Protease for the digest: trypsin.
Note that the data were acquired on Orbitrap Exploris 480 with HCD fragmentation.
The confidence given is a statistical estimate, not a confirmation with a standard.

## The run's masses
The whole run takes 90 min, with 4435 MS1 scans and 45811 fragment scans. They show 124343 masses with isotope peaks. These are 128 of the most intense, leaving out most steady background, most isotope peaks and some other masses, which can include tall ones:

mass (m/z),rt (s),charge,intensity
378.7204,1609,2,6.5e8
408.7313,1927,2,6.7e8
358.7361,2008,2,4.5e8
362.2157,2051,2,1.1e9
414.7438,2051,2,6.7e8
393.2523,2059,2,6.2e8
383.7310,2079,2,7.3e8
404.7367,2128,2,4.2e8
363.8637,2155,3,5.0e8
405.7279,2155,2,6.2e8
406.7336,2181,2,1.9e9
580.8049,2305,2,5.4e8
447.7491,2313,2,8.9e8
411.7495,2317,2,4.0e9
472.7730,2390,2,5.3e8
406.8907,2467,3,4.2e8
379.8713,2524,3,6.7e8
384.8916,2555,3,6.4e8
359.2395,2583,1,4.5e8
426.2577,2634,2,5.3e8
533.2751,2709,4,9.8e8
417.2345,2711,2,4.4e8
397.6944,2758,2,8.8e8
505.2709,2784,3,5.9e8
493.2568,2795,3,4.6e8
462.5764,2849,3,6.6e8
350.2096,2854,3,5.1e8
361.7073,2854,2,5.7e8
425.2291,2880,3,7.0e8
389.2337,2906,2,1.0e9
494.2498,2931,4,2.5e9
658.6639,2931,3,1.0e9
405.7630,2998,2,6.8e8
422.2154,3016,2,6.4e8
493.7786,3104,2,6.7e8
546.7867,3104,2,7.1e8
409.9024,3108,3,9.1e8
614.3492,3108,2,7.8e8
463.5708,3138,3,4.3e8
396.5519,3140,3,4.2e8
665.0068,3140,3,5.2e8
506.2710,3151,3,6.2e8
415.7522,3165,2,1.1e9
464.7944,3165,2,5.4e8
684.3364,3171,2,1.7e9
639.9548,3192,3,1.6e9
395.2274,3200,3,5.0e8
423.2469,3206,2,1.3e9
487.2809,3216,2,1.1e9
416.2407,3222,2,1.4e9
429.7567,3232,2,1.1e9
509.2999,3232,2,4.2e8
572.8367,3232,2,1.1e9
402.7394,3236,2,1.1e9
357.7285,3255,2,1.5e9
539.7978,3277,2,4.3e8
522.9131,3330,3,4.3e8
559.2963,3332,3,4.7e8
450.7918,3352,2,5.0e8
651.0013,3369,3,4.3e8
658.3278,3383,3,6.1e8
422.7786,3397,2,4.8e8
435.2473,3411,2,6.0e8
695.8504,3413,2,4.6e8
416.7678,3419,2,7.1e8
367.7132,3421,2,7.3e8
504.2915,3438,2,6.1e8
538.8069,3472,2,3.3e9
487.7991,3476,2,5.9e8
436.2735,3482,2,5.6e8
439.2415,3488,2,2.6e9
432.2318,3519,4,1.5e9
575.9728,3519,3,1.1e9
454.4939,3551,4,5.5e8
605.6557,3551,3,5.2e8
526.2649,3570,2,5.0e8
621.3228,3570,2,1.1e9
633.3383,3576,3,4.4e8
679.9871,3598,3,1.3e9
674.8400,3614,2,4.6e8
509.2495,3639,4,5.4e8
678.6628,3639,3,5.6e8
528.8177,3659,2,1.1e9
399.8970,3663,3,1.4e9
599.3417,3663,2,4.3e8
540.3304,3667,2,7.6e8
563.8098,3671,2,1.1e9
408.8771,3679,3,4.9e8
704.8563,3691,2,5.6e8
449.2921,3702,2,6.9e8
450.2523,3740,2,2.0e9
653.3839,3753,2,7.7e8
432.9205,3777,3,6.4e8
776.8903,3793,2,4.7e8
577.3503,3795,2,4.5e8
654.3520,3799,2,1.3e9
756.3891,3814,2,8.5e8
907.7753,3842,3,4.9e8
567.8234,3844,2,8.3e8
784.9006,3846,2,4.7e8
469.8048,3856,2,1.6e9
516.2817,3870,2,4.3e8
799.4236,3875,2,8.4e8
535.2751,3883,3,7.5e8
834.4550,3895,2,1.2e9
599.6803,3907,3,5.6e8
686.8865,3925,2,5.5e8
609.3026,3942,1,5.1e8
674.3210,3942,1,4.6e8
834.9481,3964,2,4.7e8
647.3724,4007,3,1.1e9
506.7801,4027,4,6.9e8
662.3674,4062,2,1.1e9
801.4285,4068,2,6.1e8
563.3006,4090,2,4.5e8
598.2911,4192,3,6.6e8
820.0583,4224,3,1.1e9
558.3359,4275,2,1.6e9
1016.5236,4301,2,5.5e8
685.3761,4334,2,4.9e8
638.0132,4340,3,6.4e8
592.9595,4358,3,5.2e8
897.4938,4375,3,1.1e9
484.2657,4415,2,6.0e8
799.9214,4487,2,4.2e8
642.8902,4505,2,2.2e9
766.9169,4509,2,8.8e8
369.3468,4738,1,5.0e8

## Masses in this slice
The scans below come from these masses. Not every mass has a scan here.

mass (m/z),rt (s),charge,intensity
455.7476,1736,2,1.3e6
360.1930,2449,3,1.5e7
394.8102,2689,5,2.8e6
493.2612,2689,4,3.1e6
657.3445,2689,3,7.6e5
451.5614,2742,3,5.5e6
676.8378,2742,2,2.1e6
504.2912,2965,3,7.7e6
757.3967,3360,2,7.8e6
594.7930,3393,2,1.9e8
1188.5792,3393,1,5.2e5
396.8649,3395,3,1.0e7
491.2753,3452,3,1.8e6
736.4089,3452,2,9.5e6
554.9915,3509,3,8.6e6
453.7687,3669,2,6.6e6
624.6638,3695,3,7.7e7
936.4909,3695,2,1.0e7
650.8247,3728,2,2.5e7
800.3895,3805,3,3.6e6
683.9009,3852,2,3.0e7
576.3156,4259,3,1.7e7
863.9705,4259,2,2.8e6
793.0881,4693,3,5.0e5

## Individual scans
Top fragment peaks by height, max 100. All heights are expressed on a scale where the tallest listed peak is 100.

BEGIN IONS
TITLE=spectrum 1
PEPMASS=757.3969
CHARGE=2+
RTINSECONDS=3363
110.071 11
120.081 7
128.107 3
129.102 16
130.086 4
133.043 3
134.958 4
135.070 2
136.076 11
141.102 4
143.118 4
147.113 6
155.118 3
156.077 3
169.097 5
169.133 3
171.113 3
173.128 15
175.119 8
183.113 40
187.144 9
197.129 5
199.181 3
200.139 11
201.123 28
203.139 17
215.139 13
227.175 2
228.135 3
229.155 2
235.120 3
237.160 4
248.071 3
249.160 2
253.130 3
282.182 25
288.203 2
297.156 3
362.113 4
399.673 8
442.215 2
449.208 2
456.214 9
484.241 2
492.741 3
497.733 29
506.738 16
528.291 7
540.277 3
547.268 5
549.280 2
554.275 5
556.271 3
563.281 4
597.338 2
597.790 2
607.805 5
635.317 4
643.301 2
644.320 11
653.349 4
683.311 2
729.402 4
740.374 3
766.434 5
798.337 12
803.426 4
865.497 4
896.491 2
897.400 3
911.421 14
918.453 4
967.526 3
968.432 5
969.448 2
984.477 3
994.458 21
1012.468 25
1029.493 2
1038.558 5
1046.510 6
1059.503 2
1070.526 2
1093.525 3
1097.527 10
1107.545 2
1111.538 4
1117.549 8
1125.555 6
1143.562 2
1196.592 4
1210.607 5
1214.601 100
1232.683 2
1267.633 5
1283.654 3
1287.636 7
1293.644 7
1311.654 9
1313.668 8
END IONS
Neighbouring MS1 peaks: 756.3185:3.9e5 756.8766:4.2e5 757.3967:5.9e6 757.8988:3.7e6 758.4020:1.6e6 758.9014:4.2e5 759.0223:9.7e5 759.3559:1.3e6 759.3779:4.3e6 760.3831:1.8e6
Identified fragments:
| m/z | ion |
|---|---|
| 203.139 | y2 +LA |
| 803.426 | y7 |
| 918.453 | y8 +D |
| 1046.510 | y9 +Q |
| 1117.549 | y10 +A |
| 1214.601 | y11 +P |
| 607.805 | y11²⁺ |
| 1313.668 | y12 +V |
| 201.123 | b2 +VT |
| 1097.527 | b10 |
| 1210.607 | b11 +L |
| 1311.654 | b12 +T |
| 1029.493 | y9-NH3 |
| 1196.592 | y11-H2O |
| 183.113 | b2-H2O |
| 282.182 | b3-H2O |
| 1293.644 | b12-H2O |
| 173.128 | a2 |
| 1283.654 | a12 |
| 297.156 | int(PAQ) |
| 683.311 | int(PAQDRD) |
Interpretation: VTVPAQDRDDLTLA - very strong

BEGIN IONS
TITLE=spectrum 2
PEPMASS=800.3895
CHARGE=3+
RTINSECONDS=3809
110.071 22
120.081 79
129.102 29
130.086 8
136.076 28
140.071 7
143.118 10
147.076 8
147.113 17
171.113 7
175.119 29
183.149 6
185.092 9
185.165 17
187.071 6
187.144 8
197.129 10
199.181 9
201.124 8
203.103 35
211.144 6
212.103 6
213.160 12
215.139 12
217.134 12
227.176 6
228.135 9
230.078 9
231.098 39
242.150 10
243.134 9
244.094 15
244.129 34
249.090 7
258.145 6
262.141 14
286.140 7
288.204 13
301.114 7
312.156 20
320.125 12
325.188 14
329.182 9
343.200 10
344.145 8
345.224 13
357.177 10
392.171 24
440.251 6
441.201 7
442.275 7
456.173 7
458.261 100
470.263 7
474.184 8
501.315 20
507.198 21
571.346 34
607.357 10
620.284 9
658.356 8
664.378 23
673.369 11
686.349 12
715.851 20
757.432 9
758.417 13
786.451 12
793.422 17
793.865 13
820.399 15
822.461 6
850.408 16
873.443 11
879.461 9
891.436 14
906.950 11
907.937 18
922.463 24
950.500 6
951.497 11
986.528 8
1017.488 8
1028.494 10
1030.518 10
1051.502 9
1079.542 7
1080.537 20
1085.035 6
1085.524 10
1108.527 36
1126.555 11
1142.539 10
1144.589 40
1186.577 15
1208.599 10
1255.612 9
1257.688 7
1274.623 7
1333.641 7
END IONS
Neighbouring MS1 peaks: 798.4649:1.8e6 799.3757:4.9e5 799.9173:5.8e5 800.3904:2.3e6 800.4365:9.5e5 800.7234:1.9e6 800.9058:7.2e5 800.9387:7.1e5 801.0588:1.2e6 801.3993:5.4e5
Identified fragments:
| m/z | ion |
|---|---|
| 175.119 | y1 +R |
| 288.204 | y2 +L |
| 345.224 | y3 +G |
| 501.315 | y5 +GV |
| 664.378 | y6 +Y |
| 793.422 | y7 +E |
| 922.463 | y8 +E |
| 1051.502 | y9 +E |
| 1108.527 | y10 +G |
| 673.369 | b7 |
| 786.451 | b8 +I |
| 1030.518 | b10 +ED |
| 1126.555 | b11-H2O |
| 120.081 | imm(F) |
| 136.076 | imm(Y) |
Interpretation: KPGTFAAIEDNFGEEEYGVGLR - very strong

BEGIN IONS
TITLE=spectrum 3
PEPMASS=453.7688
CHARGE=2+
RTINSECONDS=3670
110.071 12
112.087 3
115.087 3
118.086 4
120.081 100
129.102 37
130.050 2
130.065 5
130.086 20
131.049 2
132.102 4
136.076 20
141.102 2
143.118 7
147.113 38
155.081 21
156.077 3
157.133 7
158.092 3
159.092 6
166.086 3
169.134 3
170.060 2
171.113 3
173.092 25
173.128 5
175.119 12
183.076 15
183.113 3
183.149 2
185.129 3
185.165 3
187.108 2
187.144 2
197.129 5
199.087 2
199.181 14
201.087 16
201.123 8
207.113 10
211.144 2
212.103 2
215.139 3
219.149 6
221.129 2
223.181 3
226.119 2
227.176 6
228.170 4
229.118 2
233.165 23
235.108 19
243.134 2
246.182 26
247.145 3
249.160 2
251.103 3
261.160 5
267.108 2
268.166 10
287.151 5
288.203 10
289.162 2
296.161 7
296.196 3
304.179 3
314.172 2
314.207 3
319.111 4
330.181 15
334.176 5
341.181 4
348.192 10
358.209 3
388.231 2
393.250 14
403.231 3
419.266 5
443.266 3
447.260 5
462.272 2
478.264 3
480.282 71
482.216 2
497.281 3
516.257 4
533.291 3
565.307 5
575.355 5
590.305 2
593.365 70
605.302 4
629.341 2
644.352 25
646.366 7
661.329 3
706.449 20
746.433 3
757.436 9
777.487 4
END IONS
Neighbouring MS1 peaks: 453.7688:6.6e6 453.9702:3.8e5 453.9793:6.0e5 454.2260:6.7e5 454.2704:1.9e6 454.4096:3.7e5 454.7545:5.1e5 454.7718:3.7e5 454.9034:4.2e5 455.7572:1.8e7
Identified fragments:
| m/z | ion |
|---|---|
| 147.113 | y1 +K |
| 246.182 | y2 +V |
| 393.250 | y3 +F |
| 480.282 | y4 +S |
| 593.365 | y5 +L |
| 706.449 | y6 +I |
| 777.487 | y7 +A |
| 201.087 | b2 +EA |
| 314.172 | b3 +I |
| 129.102 | y1-H2O |
| 130.086 | y1-NH3 |
| 228.170 | y2-H2O |
| 462.272 | y4-H2O |
| 575.355 | y5-H2O |
| 183.076 | b2-H2O |
| 296.161 | b3-H2O |
| 173.092 | a2 |
| 157.133 | int(AI-CO) |
| 173.128 | int(LS-CO) |
| 183.113 | int(LS-H2O) |
| 185.129 | int(AI) |
| 199.181 | int(IL-CO) |
| 201.123 | int(LS) |
| 207.113 | int(SF-CO) |
| 219.149 | int(FV-CO) |
| 227.176 | int(IL) |
| 235.108 | int(SF) |
| 247.145 | int(FV) |
| 296.196 | int(ILS-H2O) |
| 314.207 | int(ILS) |
| 330.181 | int(LSF-H2O) |
| 334.176 | int(SFV) |
| 348.192 | int(LSF) |
| 447.260 | int(LSFV) |
| 120.081 | imm(F) |
Interpretation: EAILSFVK - very strong

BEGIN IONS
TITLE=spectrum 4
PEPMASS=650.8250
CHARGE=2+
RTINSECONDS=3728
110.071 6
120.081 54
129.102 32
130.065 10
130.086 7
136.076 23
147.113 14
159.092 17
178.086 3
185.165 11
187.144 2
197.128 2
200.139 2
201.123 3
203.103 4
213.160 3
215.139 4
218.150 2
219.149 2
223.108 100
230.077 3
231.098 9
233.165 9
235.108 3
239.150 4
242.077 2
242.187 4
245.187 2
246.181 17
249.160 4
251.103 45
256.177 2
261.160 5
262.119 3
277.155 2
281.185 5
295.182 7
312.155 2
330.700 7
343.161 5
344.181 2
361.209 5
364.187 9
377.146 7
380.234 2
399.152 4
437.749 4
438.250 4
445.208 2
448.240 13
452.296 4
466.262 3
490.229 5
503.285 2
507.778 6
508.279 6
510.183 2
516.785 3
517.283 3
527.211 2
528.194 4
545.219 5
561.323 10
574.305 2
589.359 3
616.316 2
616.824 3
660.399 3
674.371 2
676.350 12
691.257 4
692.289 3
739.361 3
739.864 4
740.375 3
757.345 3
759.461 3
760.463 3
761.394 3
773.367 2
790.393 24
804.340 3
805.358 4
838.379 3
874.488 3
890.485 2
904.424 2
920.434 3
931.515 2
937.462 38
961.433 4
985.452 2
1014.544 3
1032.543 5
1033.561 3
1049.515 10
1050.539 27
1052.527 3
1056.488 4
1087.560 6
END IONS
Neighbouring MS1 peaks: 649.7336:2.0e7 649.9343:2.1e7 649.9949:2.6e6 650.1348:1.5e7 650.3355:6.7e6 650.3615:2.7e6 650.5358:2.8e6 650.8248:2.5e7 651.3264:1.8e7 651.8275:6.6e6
Identified fragments:
| m/z | ion |
|---|---|
| 147.113 | y1 +K |
| 246.181 | y2 +V |
| 361.209 | y3 +D |
| 448.240 | y4 +S |
| 561.323 | y5 +L |
| 676.350 | y6 +D |
| 790.393 | y7 +N |
| 937.462 | y8 +F |
| 1050.539 | y9 +L |
| 251.103 | b2 +SY |
| 364.187 | b3 +L |
| 129.102 | y1-H2O |
| 130.086 | y1-NH3 |
| 344.181 | y3-NH3 |
| 773.367 | y7-NH3 |
| 920.434 | y8-NH3 |
| 1032.543 | y9-H2O |
| 223.108 | a2 |
| 201.123 | int(LS) |
| 230.077 | int(ND) |
| 233.165 | int(LF-CO) |
| 249.160 | int(YL-CO) |
| 261.160 | int(LF) |
| 262.119 | int(FN) |
| 277.155 | int(YL) |
| 343.161 | int(NDL) |
| 377.146 | int(FND) |
| 490.229 | int(LFND) |
| 120.081 | imm(F) |
| 136.076 | imm(Y) |
Interpretation: SYLFNDLSDVK - very strong

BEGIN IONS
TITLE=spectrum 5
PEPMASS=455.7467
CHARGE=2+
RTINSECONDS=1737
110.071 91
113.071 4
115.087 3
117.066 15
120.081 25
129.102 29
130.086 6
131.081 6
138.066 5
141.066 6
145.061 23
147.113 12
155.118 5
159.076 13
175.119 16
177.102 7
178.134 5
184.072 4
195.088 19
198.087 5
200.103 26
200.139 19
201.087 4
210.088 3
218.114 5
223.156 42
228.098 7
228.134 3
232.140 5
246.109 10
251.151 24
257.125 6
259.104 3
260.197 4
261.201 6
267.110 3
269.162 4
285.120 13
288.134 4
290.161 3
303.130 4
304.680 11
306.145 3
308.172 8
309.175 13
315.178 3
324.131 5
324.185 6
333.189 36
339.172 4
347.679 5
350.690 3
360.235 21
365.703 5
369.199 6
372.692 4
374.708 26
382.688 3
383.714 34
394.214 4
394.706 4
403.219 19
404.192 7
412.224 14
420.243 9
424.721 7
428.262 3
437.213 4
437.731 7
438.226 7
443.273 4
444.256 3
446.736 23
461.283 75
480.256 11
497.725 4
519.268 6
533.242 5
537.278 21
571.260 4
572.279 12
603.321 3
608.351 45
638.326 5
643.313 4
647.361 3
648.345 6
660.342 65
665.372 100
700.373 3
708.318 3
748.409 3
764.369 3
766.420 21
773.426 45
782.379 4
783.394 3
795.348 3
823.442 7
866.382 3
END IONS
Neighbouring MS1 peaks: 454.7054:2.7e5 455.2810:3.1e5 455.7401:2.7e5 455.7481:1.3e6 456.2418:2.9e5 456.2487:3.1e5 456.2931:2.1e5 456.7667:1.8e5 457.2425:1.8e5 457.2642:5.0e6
Identified fragments: none made
Interpretation: no reliable match
Several fragments fit a peptide of similar m/z: SGTGFTGRK, 2+, precursor 455.74. Ions: b2 145.061, y1 147.113, b3 246.109, b4 303.130, y3 360.235, y4 461.283, y5 608.351, y6 665.372, b8 764.369, y7 766.420, y8 823.442

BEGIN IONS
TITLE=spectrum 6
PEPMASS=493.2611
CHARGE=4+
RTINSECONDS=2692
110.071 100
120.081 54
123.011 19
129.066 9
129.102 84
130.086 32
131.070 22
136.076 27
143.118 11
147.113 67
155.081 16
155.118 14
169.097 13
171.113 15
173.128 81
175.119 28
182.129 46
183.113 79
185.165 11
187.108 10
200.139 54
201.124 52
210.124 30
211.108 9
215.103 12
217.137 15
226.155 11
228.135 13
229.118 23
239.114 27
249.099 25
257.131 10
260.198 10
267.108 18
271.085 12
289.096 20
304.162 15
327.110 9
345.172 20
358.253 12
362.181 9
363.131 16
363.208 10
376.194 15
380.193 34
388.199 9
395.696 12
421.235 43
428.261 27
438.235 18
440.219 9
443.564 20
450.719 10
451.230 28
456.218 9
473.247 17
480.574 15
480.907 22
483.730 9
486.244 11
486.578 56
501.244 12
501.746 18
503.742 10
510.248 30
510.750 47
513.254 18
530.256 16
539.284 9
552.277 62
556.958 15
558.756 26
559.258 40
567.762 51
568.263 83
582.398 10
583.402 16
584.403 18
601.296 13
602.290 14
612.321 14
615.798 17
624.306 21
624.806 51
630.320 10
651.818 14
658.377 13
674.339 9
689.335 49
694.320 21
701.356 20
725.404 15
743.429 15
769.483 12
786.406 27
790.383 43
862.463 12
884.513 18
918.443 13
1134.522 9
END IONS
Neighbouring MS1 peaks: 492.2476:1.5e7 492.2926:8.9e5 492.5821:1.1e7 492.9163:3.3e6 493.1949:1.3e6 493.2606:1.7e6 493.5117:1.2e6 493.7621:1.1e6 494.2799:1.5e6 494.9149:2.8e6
Identified fragments:
| m/z | ion |
|---|---|
| 175.119 | y1 +R |
| 376.194 | y4 +GGS |
| 513.254 | y5 +H |
| 257.131 | y5²⁺ |
| 612.321 | y6 +V |
| 725.404 | y7 +L |
| 363.208 | y7²⁺ |
| 862.463 | y8 +H |
| 651.818 | y12²⁺ |
| 701.356 | y13²⁺ +V |
| 786.406 | y15²⁺ +GL |
| 556.958 | y16³⁺ +P |
| 201.124 | b2 +TV |
| 183.113 | b2-H2O |
| 438.235 | b5-H2O |
| 173.128 | a2 |
| 110.071 | imm(H) |
Interpretation: TVTPGLVDSHTHLVHGGSR - very strong
Another precursor seems to contribute: QVIDTQTHTFRE, 3+, precursor 492.25. Ions: b2 228.135, y2 304.162, y3 451.230, y4 552.277, y5 689.335, y6 790.383, y7 918.443, y9 1134.522

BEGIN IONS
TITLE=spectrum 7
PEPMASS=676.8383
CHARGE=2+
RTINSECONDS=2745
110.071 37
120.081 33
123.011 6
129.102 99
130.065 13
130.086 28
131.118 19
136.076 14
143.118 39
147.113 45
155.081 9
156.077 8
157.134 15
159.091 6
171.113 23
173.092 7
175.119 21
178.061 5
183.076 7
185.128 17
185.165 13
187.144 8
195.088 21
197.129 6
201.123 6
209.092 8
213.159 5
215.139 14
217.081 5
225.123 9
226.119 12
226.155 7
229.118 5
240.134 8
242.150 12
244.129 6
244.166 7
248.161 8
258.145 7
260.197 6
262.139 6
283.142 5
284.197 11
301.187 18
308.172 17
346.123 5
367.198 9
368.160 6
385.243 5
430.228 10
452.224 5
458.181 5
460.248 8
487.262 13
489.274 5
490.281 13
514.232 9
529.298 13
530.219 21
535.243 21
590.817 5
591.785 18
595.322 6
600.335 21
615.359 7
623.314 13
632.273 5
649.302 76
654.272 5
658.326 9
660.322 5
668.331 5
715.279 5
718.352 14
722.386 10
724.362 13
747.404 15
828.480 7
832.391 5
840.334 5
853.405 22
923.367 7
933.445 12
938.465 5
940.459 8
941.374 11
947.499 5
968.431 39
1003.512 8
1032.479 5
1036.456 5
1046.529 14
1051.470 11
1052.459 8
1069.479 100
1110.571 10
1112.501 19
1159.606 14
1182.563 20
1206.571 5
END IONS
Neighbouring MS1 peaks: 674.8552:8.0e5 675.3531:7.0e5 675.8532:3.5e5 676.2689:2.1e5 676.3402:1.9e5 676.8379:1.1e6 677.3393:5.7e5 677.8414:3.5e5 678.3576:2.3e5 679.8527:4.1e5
Identified fragments:
| m/z | ion |
|---|---|
| 147.113 | y1 +K |
| 595.322 | y4 +RYE |
| 724.362 | y5 +E |
| 853.405 | y6 +E |
| 968.431 | y7 +D |
| 1069.479 | y8 +T |
| 535.243 | y8²⁺ |
| 1182.563 | y9 +I |
| 591.785 | y9²⁺ |
| 171.113 | b2 +GL |
| 284.197 | b3 +I |
| 385.243 | b4 +T |
| 1206.571 | b10 |
| 129.102 | y1-H2O |
| 130.086 | y1-NH3 |
| 258.145 | y2-H2O |
| 1051.470 | y8-H2O |
| 1052.459 | y8-NH3 |
| 143.118 | a2 |
| 668.331 | parent-NH3²⁺ |
| 346.123 | int(TDE) |
| 530.219 | int(DEER) |
| 136.076 | imm(Y) |
Interpretation: GLITDEERYEK - very strong

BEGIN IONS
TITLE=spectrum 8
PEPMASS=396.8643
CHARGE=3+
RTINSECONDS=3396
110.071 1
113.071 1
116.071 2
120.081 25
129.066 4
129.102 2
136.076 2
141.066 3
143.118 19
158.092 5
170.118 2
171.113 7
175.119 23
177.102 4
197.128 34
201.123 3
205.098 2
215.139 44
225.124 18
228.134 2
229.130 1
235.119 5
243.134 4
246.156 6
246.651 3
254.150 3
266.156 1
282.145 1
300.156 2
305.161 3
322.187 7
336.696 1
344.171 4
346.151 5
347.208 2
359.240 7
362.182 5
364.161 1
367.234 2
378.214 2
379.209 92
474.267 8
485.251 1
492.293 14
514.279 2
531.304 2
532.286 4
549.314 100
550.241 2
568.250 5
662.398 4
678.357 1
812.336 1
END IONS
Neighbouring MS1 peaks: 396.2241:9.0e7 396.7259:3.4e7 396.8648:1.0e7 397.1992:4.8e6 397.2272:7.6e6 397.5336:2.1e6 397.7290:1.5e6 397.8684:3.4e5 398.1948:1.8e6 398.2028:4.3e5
Identified fragments:
| m/z | ion |
|---|---|
| 175.119 | y1 +R |
| 246.156 | y2 +A |
| 359.240 | y3 +I |
| 474.267 | y4 +D |
| 678.357 | y6 +GF |
| 235.119 | b2 +HP |
| 364.161 | b3 +E |
| 568.250 | b5 +FG |
| 158.092 | y1-NH3 |
| 229.130 | y2-NH3 |
| 346.151 | b3-H2O |
| 550.241 | b5-H2O |
| 812.336 | b7-H2O |
| 110.071 | imm(H) |
| 120.081 | imm(F) |
Interpretation: HPEFGFDIAR - very strong

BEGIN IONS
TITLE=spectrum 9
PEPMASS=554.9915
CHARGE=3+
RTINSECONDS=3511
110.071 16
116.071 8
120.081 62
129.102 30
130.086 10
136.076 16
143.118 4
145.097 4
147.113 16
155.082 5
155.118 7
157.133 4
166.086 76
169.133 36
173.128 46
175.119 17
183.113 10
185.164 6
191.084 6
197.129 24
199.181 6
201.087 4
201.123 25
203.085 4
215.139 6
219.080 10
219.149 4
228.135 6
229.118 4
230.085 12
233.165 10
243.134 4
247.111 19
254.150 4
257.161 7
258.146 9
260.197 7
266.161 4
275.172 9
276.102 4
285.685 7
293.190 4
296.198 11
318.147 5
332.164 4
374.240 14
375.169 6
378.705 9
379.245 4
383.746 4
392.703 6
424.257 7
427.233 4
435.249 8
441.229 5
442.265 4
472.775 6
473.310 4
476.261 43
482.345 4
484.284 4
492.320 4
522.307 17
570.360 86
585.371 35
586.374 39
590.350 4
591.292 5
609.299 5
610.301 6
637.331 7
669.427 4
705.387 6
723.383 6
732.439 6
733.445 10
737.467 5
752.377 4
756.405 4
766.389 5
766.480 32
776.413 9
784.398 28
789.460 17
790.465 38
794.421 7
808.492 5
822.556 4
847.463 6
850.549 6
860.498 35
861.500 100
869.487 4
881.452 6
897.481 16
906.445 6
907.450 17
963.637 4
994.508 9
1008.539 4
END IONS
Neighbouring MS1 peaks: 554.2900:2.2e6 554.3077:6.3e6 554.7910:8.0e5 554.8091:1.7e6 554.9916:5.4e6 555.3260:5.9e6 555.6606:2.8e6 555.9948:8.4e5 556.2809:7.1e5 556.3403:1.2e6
Identified fragments:
| m/z | ion |
|---|---|
| 147.113 | y1 +K |
| 275.172 | y2 +Q |
| 374.240 | y3 +V |
| 473.310 | y4 +V |
| 570.360 | y5 +P |
| 285.685 | y5²⁺ |
| 669.427 | y6 +V |
| 766.480 | y7 +P |
| 383.746 | y7²⁺ |
| 266.161 | b2 +KH |
| 379.245 | b3 +L |
| 637.331 | b5 +EE |
| 784.398 | b6 +F |
| 392.703 | b6²⁺ |
| 897.481 | b7 +L |
| 129.102 | y1-H2O |
| 130.086 | y1-NH3 |
| 257.161 | y2-H2O |
| 258.146 | y2-NH3 |
| 766.389 | b6-H2O |
| 756.405 | a6 |
| 869.487 | a7 |
| 296.198 | int(VPV) |
| 424.257 | int(PVVQ) |
| 492.320 | int(PVPVV) |
| 110.071 | imm(H) |
| 120.081 | imm(F) |
Interpretation: KHLEEFLPVPVVQK - very strong
Another precursor seems to contribute: VM(+15.99)AGFPVTIR, 2+, precursor 553.81. Ions: y1 175.119, b2 247.111, b3 318.147, b4 375.169, y5 585.371, y6 732.439, y7 789.460, y8 860.498

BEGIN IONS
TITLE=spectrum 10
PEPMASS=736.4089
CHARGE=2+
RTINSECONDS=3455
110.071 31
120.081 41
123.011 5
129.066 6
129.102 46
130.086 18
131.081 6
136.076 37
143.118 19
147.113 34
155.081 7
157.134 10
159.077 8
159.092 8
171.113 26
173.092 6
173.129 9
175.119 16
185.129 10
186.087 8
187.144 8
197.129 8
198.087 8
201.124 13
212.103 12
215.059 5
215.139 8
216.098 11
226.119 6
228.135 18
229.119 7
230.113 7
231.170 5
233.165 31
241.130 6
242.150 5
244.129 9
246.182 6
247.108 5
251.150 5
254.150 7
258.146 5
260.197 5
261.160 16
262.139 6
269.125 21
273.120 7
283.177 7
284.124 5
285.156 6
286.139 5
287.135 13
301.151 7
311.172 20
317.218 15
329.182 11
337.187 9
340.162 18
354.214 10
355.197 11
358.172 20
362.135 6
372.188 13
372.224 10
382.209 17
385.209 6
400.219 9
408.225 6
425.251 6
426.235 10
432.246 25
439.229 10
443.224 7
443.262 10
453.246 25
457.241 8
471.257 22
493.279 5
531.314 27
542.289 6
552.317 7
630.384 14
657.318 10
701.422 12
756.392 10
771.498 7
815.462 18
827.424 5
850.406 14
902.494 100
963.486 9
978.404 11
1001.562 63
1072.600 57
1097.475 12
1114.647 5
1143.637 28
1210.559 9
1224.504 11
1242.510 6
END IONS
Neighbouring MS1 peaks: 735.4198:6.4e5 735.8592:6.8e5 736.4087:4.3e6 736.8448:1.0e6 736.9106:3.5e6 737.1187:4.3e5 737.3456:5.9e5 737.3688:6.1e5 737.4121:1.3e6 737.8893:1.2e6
Identified fragments:
| m/z | ion |
|---|---|
| 147.113 | y1 +K |
| 246.182 | y2 +V |
| 317.218 | y3 +A |
| 432.246 | y4 +D |
| 531.314 | y5 +V |
| 630.384 | y6 +V |
| 701.422 | y7 +A |
| 815.462 | y8 +N |
| 902.494 | y9 +S |
| 1001.562 | y10 +V |
| 1072.600 | y11 +A |
| 1143.637 | y12 +A |
| 171.113 | b2 +LG |
| 228.135 | b3 +G |
| 329.182 | b4 +T |
| 400.219 | b5 +A |
| 471.257 | b6 +A |
| 129.102 | y1-H2O |
| 130.086 | y1-NH3 |
| 311.172 | b4-H2O |
| 382.209 | b5-H2O |
| 453.246 | b6-H2O |
| 552.317 | b7-H2O |
| 143.118 | a2 |
| 372.224 | a5 |
| 443.262 | a6 |
| 131.081 | int(GT-CO) |
| 155.081 | int(TA-H2O) |
| 159.077 | int(GT) |
| 173.092 | int(TA) |
| 186.087 | int(NA) |
| 198.087 | int(GGT-H2O) |
| 212.103 | int(GTA-H2O) |
| 216.098 | int(GGT) |
| 226.119 | int(TAA-H2O) |
| 230.113 | int(GTA) |
| 242.150 | int(AAV) |
| 244.129 | int(TAA) |
| 258.146 | int(AVS) |
| 273.120 | int(SNA) |
| 285.156 | int(NAV) |
| 286.139 | int(VDA) |
| 287.135 | int(GGTA) |
| 301.151 | int(VSN) |
| 372.188 | int(AVSN) |
| 385.209 | int(AVVD) |
Interpretation: LGGTAAVSNAVVDAVK - very strong

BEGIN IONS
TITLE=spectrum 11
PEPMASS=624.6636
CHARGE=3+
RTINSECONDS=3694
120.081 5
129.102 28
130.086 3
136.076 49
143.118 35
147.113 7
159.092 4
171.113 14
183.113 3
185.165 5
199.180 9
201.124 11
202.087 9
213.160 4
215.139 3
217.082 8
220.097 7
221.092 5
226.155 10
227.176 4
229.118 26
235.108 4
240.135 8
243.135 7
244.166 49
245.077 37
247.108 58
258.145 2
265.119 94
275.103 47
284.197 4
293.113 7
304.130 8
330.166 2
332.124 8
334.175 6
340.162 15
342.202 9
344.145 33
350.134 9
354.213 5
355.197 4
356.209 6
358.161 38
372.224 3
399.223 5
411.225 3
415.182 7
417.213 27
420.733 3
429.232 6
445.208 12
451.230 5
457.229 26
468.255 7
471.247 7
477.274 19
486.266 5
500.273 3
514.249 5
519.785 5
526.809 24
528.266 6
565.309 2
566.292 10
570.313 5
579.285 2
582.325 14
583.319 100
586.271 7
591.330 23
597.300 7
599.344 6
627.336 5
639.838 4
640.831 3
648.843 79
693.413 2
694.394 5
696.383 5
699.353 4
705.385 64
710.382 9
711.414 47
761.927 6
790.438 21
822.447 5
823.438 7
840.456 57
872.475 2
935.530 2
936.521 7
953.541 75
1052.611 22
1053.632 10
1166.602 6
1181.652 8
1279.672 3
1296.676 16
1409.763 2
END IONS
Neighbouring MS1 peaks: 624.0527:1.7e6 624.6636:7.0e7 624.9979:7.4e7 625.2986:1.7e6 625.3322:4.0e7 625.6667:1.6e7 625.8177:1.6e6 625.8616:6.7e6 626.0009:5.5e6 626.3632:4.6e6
Identified fragments:
| m/z | ion |
|---|---|
| 147.113 | y1 +K |
| 244.166 | y2 +P |
| 372.224 | y3 +Q |
| 486.266 | y4 +N |
| 583.319 | y5 +P |
| 711.414 | y6 +K |
| 356.209 | y6²⁺ |
| 840.456 | y7 +E |
| 420.733 | y7²⁺ |
| 953.541 | y8 +L |
| 477.274 | y8²⁺ |
| 1052.611 | y9 +V |
| 526.809 | y9²⁺ |
| 1181.652 | y10 +E |
| 591.330 | y10²⁺ |
| 1296.676 | y11 +D |
| 648.843 | y11²⁺ |
| 1409.763 | y12 +I |
| 705.385 | y12²⁺ |
| 761.927 | y13²⁺ +L |
| 790.438 | y14²⁺ +G |
| 293.113 | b2 +EY |
| 350.134 | b3 +G |
| 129.102 | y1-H2O |
| 130.086 | y1-NH3 |
| 226.155 | y2-H2O |
| 354.213 | y3-H2O |
| 355.197 | y3-NH3 |
| 468.255 | y4-H2O |
| 566.292 | y5-NH3 |
| 694.394 | y6-NH3 |
| 822.447 | y7-H2O |
| 823.438 | y7-NH3 |
| 935.530 | y8-H2O |
| 936.521 | y8-NH3 |
| 582.325 | y10-H2O²⁺ |
| 639.838 | y11-H2O²⁺ |
| 696.383 | y12-H2O²⁺ |
| 275.103 | b2-H2O |
| 332.124 | b3-H2O |
| 445.208 | b4-H2O |
| 265.119 | a2 |
| 143.118 | int(GL-CO) |
| 171.113 | int(GL) |
| 185.165 | int(VL-CO) |
| 199.180 | int(LI-CO) |
| 201.124 | int(ID-CO) |
| 213.160 | int(VL) |
| 215.139 | int(LE-CO) |
| 217.082 | int(DE-CO) |
| 221.092 | int(YG) |
| 227.176 | int(LI) |
| 229.118 | int(ID) |
| 240.135 | int(EK-H2O) |
| 243.135 | int(LE) |
| 245.077 | int(DE) |
| 258.145 | int(EK) |
| 284.197 | int(GLI) |
| 334.175 | int(YGL) |
| 340.162 | int(PNQ) |
| 342.202 | int(LID) |
| 344.145 | int(DEV) |
| 358.161 | int(IDE) |
| 399.223 | int(GLID) |
| 457.229 | int(IDEV) |
| 471.247 | int(LIDE) |
| 136.076 | imm(Y) |
Interpretation: EYGLIDEVLEKPNQPK - very strong

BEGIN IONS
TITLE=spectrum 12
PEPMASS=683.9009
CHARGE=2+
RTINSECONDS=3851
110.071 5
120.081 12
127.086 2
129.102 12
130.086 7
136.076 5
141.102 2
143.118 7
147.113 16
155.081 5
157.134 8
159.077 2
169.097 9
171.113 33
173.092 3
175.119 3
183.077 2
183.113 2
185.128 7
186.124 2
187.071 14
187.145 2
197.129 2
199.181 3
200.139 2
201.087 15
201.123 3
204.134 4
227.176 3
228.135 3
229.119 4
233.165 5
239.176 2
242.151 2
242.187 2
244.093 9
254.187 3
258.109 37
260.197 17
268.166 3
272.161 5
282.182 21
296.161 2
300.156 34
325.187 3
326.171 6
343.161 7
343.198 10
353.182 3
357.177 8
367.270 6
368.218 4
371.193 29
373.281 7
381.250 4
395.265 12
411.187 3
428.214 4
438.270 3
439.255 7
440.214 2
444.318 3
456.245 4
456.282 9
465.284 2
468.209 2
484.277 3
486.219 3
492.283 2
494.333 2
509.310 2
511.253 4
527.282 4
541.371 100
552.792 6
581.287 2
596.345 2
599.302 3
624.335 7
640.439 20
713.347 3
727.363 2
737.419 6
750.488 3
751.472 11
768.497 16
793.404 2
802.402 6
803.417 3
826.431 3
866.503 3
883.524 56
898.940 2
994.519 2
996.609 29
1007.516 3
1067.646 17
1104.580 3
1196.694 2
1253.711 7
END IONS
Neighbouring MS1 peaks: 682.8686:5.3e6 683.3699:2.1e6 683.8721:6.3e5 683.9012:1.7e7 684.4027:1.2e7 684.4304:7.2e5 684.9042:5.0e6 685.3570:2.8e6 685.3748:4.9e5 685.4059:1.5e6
Identified fragments:
| m/z | ion |
|---|---|
| 147.113 | y1 +K |
| 260.197 | y2 +I |
| 373.281 | y3 +I |
| 444.318 | y4 +A |
| 541.371 | y5 +P |
| 640.439 | y6 +V |
| 768.497 | y7 +Q |
| 883.524 | y8 +D |
| 996.609 | y9 +L |
| 1067.646 | y10 +A |
| 1196.694 | y11 +E |
| 1253.711 | y12 +G |
| 171.113 | b2 +LG |
| 300.156 | b3 +E |
| 371.193 | b4 +A |
| 484.277 | b5 +L |
| 599.302 | b6 +D |
| 727.363 | b7 +Q |
| 826.431 | b8 +V |
| 994.519 | b10 +PA |
| 129.102 | y1-H2O |
| 130.086 | y1-NH3 |
| 242.187 | y2-H2O |
| 751.472 | y7-NH3 |
| 866.503 | y8-NH3 |
| 353.182 | b4-H2O |
| 143.118 | a2 |
| 272.161 | a3 |
| 343.198 | a4 |
| 456.282 | a5 |
| 141.102 | int(PA-CO) |
| 157.134 | int(AL-CO) |
| 159.077 | int(GE-CO) |
| 169.097 | int(PA) |
| 173.092 | int(EA-CO) |
| 183.077 | int(EA-H2O) |
| 185.128 | int(AL) |
| 187.071 | int(GE) |
| 197.129 | int(VP) |
| 199.181 | int(II-CO) |
| 200.139 | int(QV-CO) |
| 201.087 | int(EA) |
| 201.123 | int(LD-CO) |
| 227.176 | int(II) |
| 228.135 | int(QV) |
| 229.119 | int(LD) |
| 244.093 | int(DQ) |
| 258.109 | int(GEA) |
| 268.166 | int(VPA) |
| 282.182 | int(PAI) |
| 325.187 | int(QVP) |
| 343.161 | int(DQV) |
| 357.177 | int(LDQ) |
| 381.250 | int(VPAI) |
| 395.265 | int(PAII) |
| 428.214 | int(ALDQ) |
| 440.214 | int(DQVP) |
| 456.245 | int(LDQV) |
Interpretation: LGEALDQVPAIIK - very strong

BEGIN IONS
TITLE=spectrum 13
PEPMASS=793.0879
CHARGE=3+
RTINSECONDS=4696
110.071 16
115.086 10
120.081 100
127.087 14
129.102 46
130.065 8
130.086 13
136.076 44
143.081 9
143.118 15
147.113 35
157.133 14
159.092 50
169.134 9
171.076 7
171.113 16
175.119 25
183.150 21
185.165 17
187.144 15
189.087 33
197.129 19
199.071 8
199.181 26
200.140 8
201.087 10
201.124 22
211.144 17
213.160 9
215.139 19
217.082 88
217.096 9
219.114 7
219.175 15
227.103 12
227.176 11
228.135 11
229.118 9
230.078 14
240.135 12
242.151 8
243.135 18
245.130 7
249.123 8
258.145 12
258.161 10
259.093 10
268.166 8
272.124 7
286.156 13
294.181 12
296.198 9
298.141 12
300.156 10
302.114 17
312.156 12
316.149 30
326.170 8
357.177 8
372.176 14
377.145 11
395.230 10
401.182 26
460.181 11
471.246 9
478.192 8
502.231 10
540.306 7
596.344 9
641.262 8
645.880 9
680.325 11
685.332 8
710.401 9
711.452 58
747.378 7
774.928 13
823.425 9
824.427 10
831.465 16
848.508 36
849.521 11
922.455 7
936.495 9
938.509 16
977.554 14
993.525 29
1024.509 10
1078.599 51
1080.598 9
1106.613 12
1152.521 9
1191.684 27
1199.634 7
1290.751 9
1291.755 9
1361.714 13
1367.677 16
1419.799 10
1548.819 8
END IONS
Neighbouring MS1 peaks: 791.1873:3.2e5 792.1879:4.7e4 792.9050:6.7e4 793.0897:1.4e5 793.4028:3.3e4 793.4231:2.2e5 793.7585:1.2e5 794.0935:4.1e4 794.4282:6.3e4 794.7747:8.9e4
Identified fragments:
| m/z | ion |
|---|---|
| 175.119 | y1 +R |
| 711.452 | y6 |
| 848.508 | y7 +H |
| 977.554 | y8 +E |
| 1078.599 | y9 +T |
| 1191.684 | y10 +I |
| 596.344 | y10²⁺ |
| 1290.751 | y11 +V |
| 645.880 | y11²⁺ |
| 1419.799 | y12 +E |
| 710.401 | y12²⁺ |
| 1548.819 | y13 +E |
| 774.928 | y13²⁺ |
| 831.465 | y14²⁺ +L |
| 938.509 | y16²⁺ +DV |
| 217.082 | b2 +SE |
| 316.149 | b3 +V |
| 502.231 | b4 +W |
| 199.071 | b2-H2O |
| 298.141 | b3-H2O |
| 189.087 | a2 |
| 372.176 | int(LEE) |
| 401.182 | int(VWD) |
| 471.246 | int(VLEE) |
| 110.071 | imm(H) |
| 159.092 | imm(W) |
| 1291.755 | y11 iso1 |
Interpretation: SEVWDVLEEVITEHPVLLNR - very strong

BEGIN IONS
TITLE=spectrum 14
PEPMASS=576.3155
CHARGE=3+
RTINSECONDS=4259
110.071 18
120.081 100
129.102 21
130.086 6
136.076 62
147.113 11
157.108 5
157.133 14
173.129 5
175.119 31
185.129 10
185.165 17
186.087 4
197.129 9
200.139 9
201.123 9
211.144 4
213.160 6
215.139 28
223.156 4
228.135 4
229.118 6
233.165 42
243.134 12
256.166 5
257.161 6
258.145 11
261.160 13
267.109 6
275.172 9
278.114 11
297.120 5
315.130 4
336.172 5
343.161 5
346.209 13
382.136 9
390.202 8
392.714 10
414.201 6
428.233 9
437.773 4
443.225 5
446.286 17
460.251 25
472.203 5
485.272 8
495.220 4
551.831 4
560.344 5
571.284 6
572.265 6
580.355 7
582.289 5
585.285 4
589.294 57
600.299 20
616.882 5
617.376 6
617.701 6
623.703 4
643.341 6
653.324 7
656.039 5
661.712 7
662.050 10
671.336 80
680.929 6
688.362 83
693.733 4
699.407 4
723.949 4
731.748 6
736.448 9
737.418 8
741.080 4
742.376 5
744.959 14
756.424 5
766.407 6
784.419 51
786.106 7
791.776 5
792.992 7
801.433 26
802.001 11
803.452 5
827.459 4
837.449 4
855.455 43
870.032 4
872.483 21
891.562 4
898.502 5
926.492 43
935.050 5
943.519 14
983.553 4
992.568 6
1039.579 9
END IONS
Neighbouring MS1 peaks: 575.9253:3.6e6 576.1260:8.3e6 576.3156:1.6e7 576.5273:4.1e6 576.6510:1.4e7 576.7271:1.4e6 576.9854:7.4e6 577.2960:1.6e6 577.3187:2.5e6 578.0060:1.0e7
Identified fragments:
| m/z | ion |
|---|---|
| 147.113 | y1 +K |
| 275.172 | y2 +Q |
| 346.209 | y3 +A |
| 460.251 | y4 +N |
| 589.294 | y5 +E |
| 688.362 | y6 +V |
| 872.483 | y8 +AL |
| 943.519 | y9 +A |
| 200.139 | b2 +KA |
| 485.272 | b5 +DGL |
| 600.299 | b6 +D |
| 671.336 | b7 +A |
| 336.172 | b7²⁺ |
| 784.419 | b8 +L |
| 392.714 | b8²⁺ |
| 855.455 | b9 +A |
| 428.233 | b9²⁺ |
| 926.492 | b10 +A |
| 1039.579 | b11 +L |
| 129.102 | y1-H2O |
| 130.086 | y1-NH3 |
| 257.161 | y2-H2O |
| 258.145 | y2-NH3 |
| 443.225 | y4-NH3 |
| 571.284 | y5-H2O |
| 572.265 | y5-NH3 |
| 582.289 | b6-H2O |
| 653.324 | b7-H2O |
| 766.407 | b8-H2O |
| 837.449 | b9-H2O |
| 643.341 | a7 |
| 756.424 | a8 |
| 827.459 | a9 |
| 898.502 | a10 |
| 157.133 | int(AL-CO) |
| 185.129 | int(AL) |
| 185.165 | int(LV-CO) |
| 186.087 | int(NA) |
| 201.123 | int(LD-CO) |
| 213.160 | int(LV) |
| 229.118 | int(LD) |
| 256.166 | int(ALA) |
| 297.120 | int(ENA-H2O) |
| 315.130 | int(ENA) |
| 343.161 | int(VEN) |
| 414.201 | int(VENA) |
Interpretation: KADGLDALAALVENAQK - very strong

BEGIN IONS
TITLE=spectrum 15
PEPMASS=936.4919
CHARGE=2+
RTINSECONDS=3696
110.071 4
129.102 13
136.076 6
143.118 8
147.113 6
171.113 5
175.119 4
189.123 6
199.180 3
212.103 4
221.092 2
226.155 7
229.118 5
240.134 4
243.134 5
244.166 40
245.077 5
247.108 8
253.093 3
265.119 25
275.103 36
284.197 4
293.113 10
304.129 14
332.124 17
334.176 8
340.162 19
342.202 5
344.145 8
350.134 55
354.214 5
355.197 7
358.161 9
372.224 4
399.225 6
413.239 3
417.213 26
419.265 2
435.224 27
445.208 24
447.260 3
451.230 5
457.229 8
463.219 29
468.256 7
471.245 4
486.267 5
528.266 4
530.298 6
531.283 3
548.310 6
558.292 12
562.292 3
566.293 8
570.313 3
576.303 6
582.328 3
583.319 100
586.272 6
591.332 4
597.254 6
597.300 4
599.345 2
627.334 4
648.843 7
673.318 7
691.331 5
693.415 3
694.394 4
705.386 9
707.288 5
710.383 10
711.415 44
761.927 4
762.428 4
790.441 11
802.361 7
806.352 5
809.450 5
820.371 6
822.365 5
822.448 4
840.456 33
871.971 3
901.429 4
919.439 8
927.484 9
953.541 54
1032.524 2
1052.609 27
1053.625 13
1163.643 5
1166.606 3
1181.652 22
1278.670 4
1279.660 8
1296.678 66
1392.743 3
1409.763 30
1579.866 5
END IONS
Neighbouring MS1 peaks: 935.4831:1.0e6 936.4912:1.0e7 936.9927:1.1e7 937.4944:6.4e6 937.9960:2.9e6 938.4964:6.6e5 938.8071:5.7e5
The same neutral mass as scan 11, in a different charge state and at about the same time. The peaks in common include scan 11's y10, y10²⁺, y11, y11²⁺, y12, y12²⁺, y13²⁺ and y14²⁺.
Identified fragments:
| m/z | ion |
|---|---|
| 147.113 | y1 +K |
| 244.166 | y2 +P |
| 372.224 | y3 +Q |
| 486.267 | y4 +N |
| 583.319 | y5 +P |
| 711.415 | y6 +K |
| 840.456 | y7 +E |
| 953.541 | y8 +L |
| 1052.609 | y9 +V |
| 1181.652 | y10 +E |
| 591.332 | y10²⁺ |
| 1296.678 | y11 +D |
| 648.843 | y11²⁺ |
| 1409.763 | y12 +I |
| 705.386 | y12²⁺ |
| 761.927 | y13²⁺ +L |
| 1579.866 | y14 +G |
| 790.441 | y14²⁺ |
| 871.971 | y15²⁺ +Y |
| 293.113 | b2 +EY |
| 350.134 | b3 +G |
| 463.219 | b4 +L |
| 576.303 | b5 +I |
| 691.331 | b6 +D |
| 820.371 | b7 +E |
| 919.439 | b8 +V |
| 1032.524 | b9 +L |
| 129.102 | y1-H2O |
| 226.155 | y2-H2O |
| 354.214 | y3-H2O |
| 355.197 | y3-NH3 |
| 468.256 | y4-H2O |
| 566.293 | y5-NH3 |
| 694.394 | y6-NH3 |
| 822.448 | y7-H2O |
| 1163.643 | y10-H2O |
| 582.328 | y10-H2O²⁺ |
| 1278.670 | y11-H2O |
| 1279.660 | y11-NH3 |
| 1392.743 | y12-NH3 |
| 275.103 | b2-H2O |
| 332.124 | b3-H2O |
| 445.208 | b4-H2O |
| 558.292 | b5-H2O |
| 673.318 | b6-H2O |
| 802.361 | b7-H2O |
| 901.429 | b8-H2O |
| 265.119 | a2 |
| 435.224 | a4 |
| 548.310 | a5 |
| 927.484 | parent-H2O²⁺ |
| 143.118 | int(GL-CO) |
| 171.113 | int(GL) |
| 212.103 | int(PN) |
| 221.092 | int(YG) |
| 229.118 | int(ID) |
| 243.134 | int(LE) |
| 245.077 | int(DE) |
| 284.197 | int(GLI) |
| 334.176 | int(YGL) |
| 340.162 | int(PNQ) |
| 342.202 | int(LID) |
| 344.145 | int(DEV) |
| 358.161 | int(IDE) |
| 399.225 | int(GLID) |
| 447.260 | int(YGLI) |
| 457.229 | int(IDEV) |
| 471.245 | int(LIDE) |
| 136.076 | imm(Y) |
| 762.428 | y13²⁺ iso1 |
Interpretation: EYGLIDEVLEKPNQPK - very strong

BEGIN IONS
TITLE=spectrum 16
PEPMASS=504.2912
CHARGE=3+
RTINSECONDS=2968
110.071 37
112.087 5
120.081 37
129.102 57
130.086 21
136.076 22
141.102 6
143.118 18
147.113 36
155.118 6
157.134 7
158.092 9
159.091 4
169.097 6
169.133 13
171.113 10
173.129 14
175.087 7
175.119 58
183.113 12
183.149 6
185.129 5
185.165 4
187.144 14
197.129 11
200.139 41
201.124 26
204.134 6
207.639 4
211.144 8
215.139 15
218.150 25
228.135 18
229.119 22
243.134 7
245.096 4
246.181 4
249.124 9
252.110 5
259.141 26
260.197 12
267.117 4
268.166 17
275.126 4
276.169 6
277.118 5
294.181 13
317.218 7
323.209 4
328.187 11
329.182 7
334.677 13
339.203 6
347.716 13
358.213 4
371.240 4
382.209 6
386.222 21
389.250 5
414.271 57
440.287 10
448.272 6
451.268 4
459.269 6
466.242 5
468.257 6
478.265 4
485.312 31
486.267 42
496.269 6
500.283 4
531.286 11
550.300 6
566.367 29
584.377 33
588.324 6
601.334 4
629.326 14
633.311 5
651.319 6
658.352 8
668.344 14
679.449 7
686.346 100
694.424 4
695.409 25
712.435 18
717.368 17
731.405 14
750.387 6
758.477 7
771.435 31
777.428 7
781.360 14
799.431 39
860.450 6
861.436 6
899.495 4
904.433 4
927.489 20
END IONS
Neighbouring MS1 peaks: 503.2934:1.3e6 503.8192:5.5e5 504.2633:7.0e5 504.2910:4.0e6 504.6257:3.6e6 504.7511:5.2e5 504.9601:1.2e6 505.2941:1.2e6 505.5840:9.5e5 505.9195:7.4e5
Identified fragments:
| m/z | ion |
|---|---|
| 147.113 | y1 +K |
| 218.150 | y2 +A |
| 317.218 | y3 +V |
| 414.271 | y4 +P |
| 207.639 | y4²⁺ |
| 485.312 | y5 +A |
| 584.377 | y6 +V |
| 712.435 | y7 +Q |
| 215.139 | b2 +TL |
| 371.240 | b3 +R |
| 500.283 | b4 +E |
| 629.326 | b5 +E |
| 686.346 | b6 +G |
| 799.431 | b7 +I |
| 927.489 | b8 +Q |
| 129.102 | y1-H2O |
| 130.086 | y1-NH3 |
| 200.139 | y2-H2O |
| 201.124 | y2-NH3 |
| 695.409 | y7-NH3 |
| 197.129 | b2-H2O |
| 187.144 | a2 |
| 601.334 | a5 |
| 658.352 | a6 |
| 771.435 | a7 |
| 899.495 | a8 |
| 268.166 | int(VAP) |
| 339.203 | int(APVA) |
| 112.087 | imm(R-NH3) |
Interpretation: TLREEGIQVAPVAK - very strong

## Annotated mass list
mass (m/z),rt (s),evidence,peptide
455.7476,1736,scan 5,unassigned
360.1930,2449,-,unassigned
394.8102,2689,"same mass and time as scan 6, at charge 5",TVTPGLVDSHTHLVHGGSR
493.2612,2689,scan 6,TVTPGLVDSHTHLVHGGSR
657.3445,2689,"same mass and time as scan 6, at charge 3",TVTPGLVDSHTHLVHGGSR
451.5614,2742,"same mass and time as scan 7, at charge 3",GLITDEERYEK
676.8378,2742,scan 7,GLITDEERYEK
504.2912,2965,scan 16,TLREEGIQVAPVAK
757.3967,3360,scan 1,VTVPAQDRDDLTLA
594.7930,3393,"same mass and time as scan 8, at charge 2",HPEFGFDIAR
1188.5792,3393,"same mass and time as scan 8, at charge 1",HPEFGFDIAR
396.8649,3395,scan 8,HPEFGFDIAR
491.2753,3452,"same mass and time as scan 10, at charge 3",LGGTAAVSNAVVDAVK
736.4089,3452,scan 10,LGGTAAVSNAVVDAVK
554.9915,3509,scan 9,KHLEEFLPVPVVQK
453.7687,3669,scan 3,EAILSFVK
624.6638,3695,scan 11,EYGLIDEVLEKPNQPK
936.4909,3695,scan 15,EYGLIDEVLEKPNQPK
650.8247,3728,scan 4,SYLFNDLSDVK
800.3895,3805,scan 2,KPGTFAAIEDNFGEEEYGVGLR
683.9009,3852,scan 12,LGEALDQVPAIIK
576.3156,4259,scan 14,KADGLDALAALVENAQK
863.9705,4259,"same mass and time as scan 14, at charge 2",KADGLDALAALVENAQK
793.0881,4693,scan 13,SEVWDVLEEVITEHPVLLNR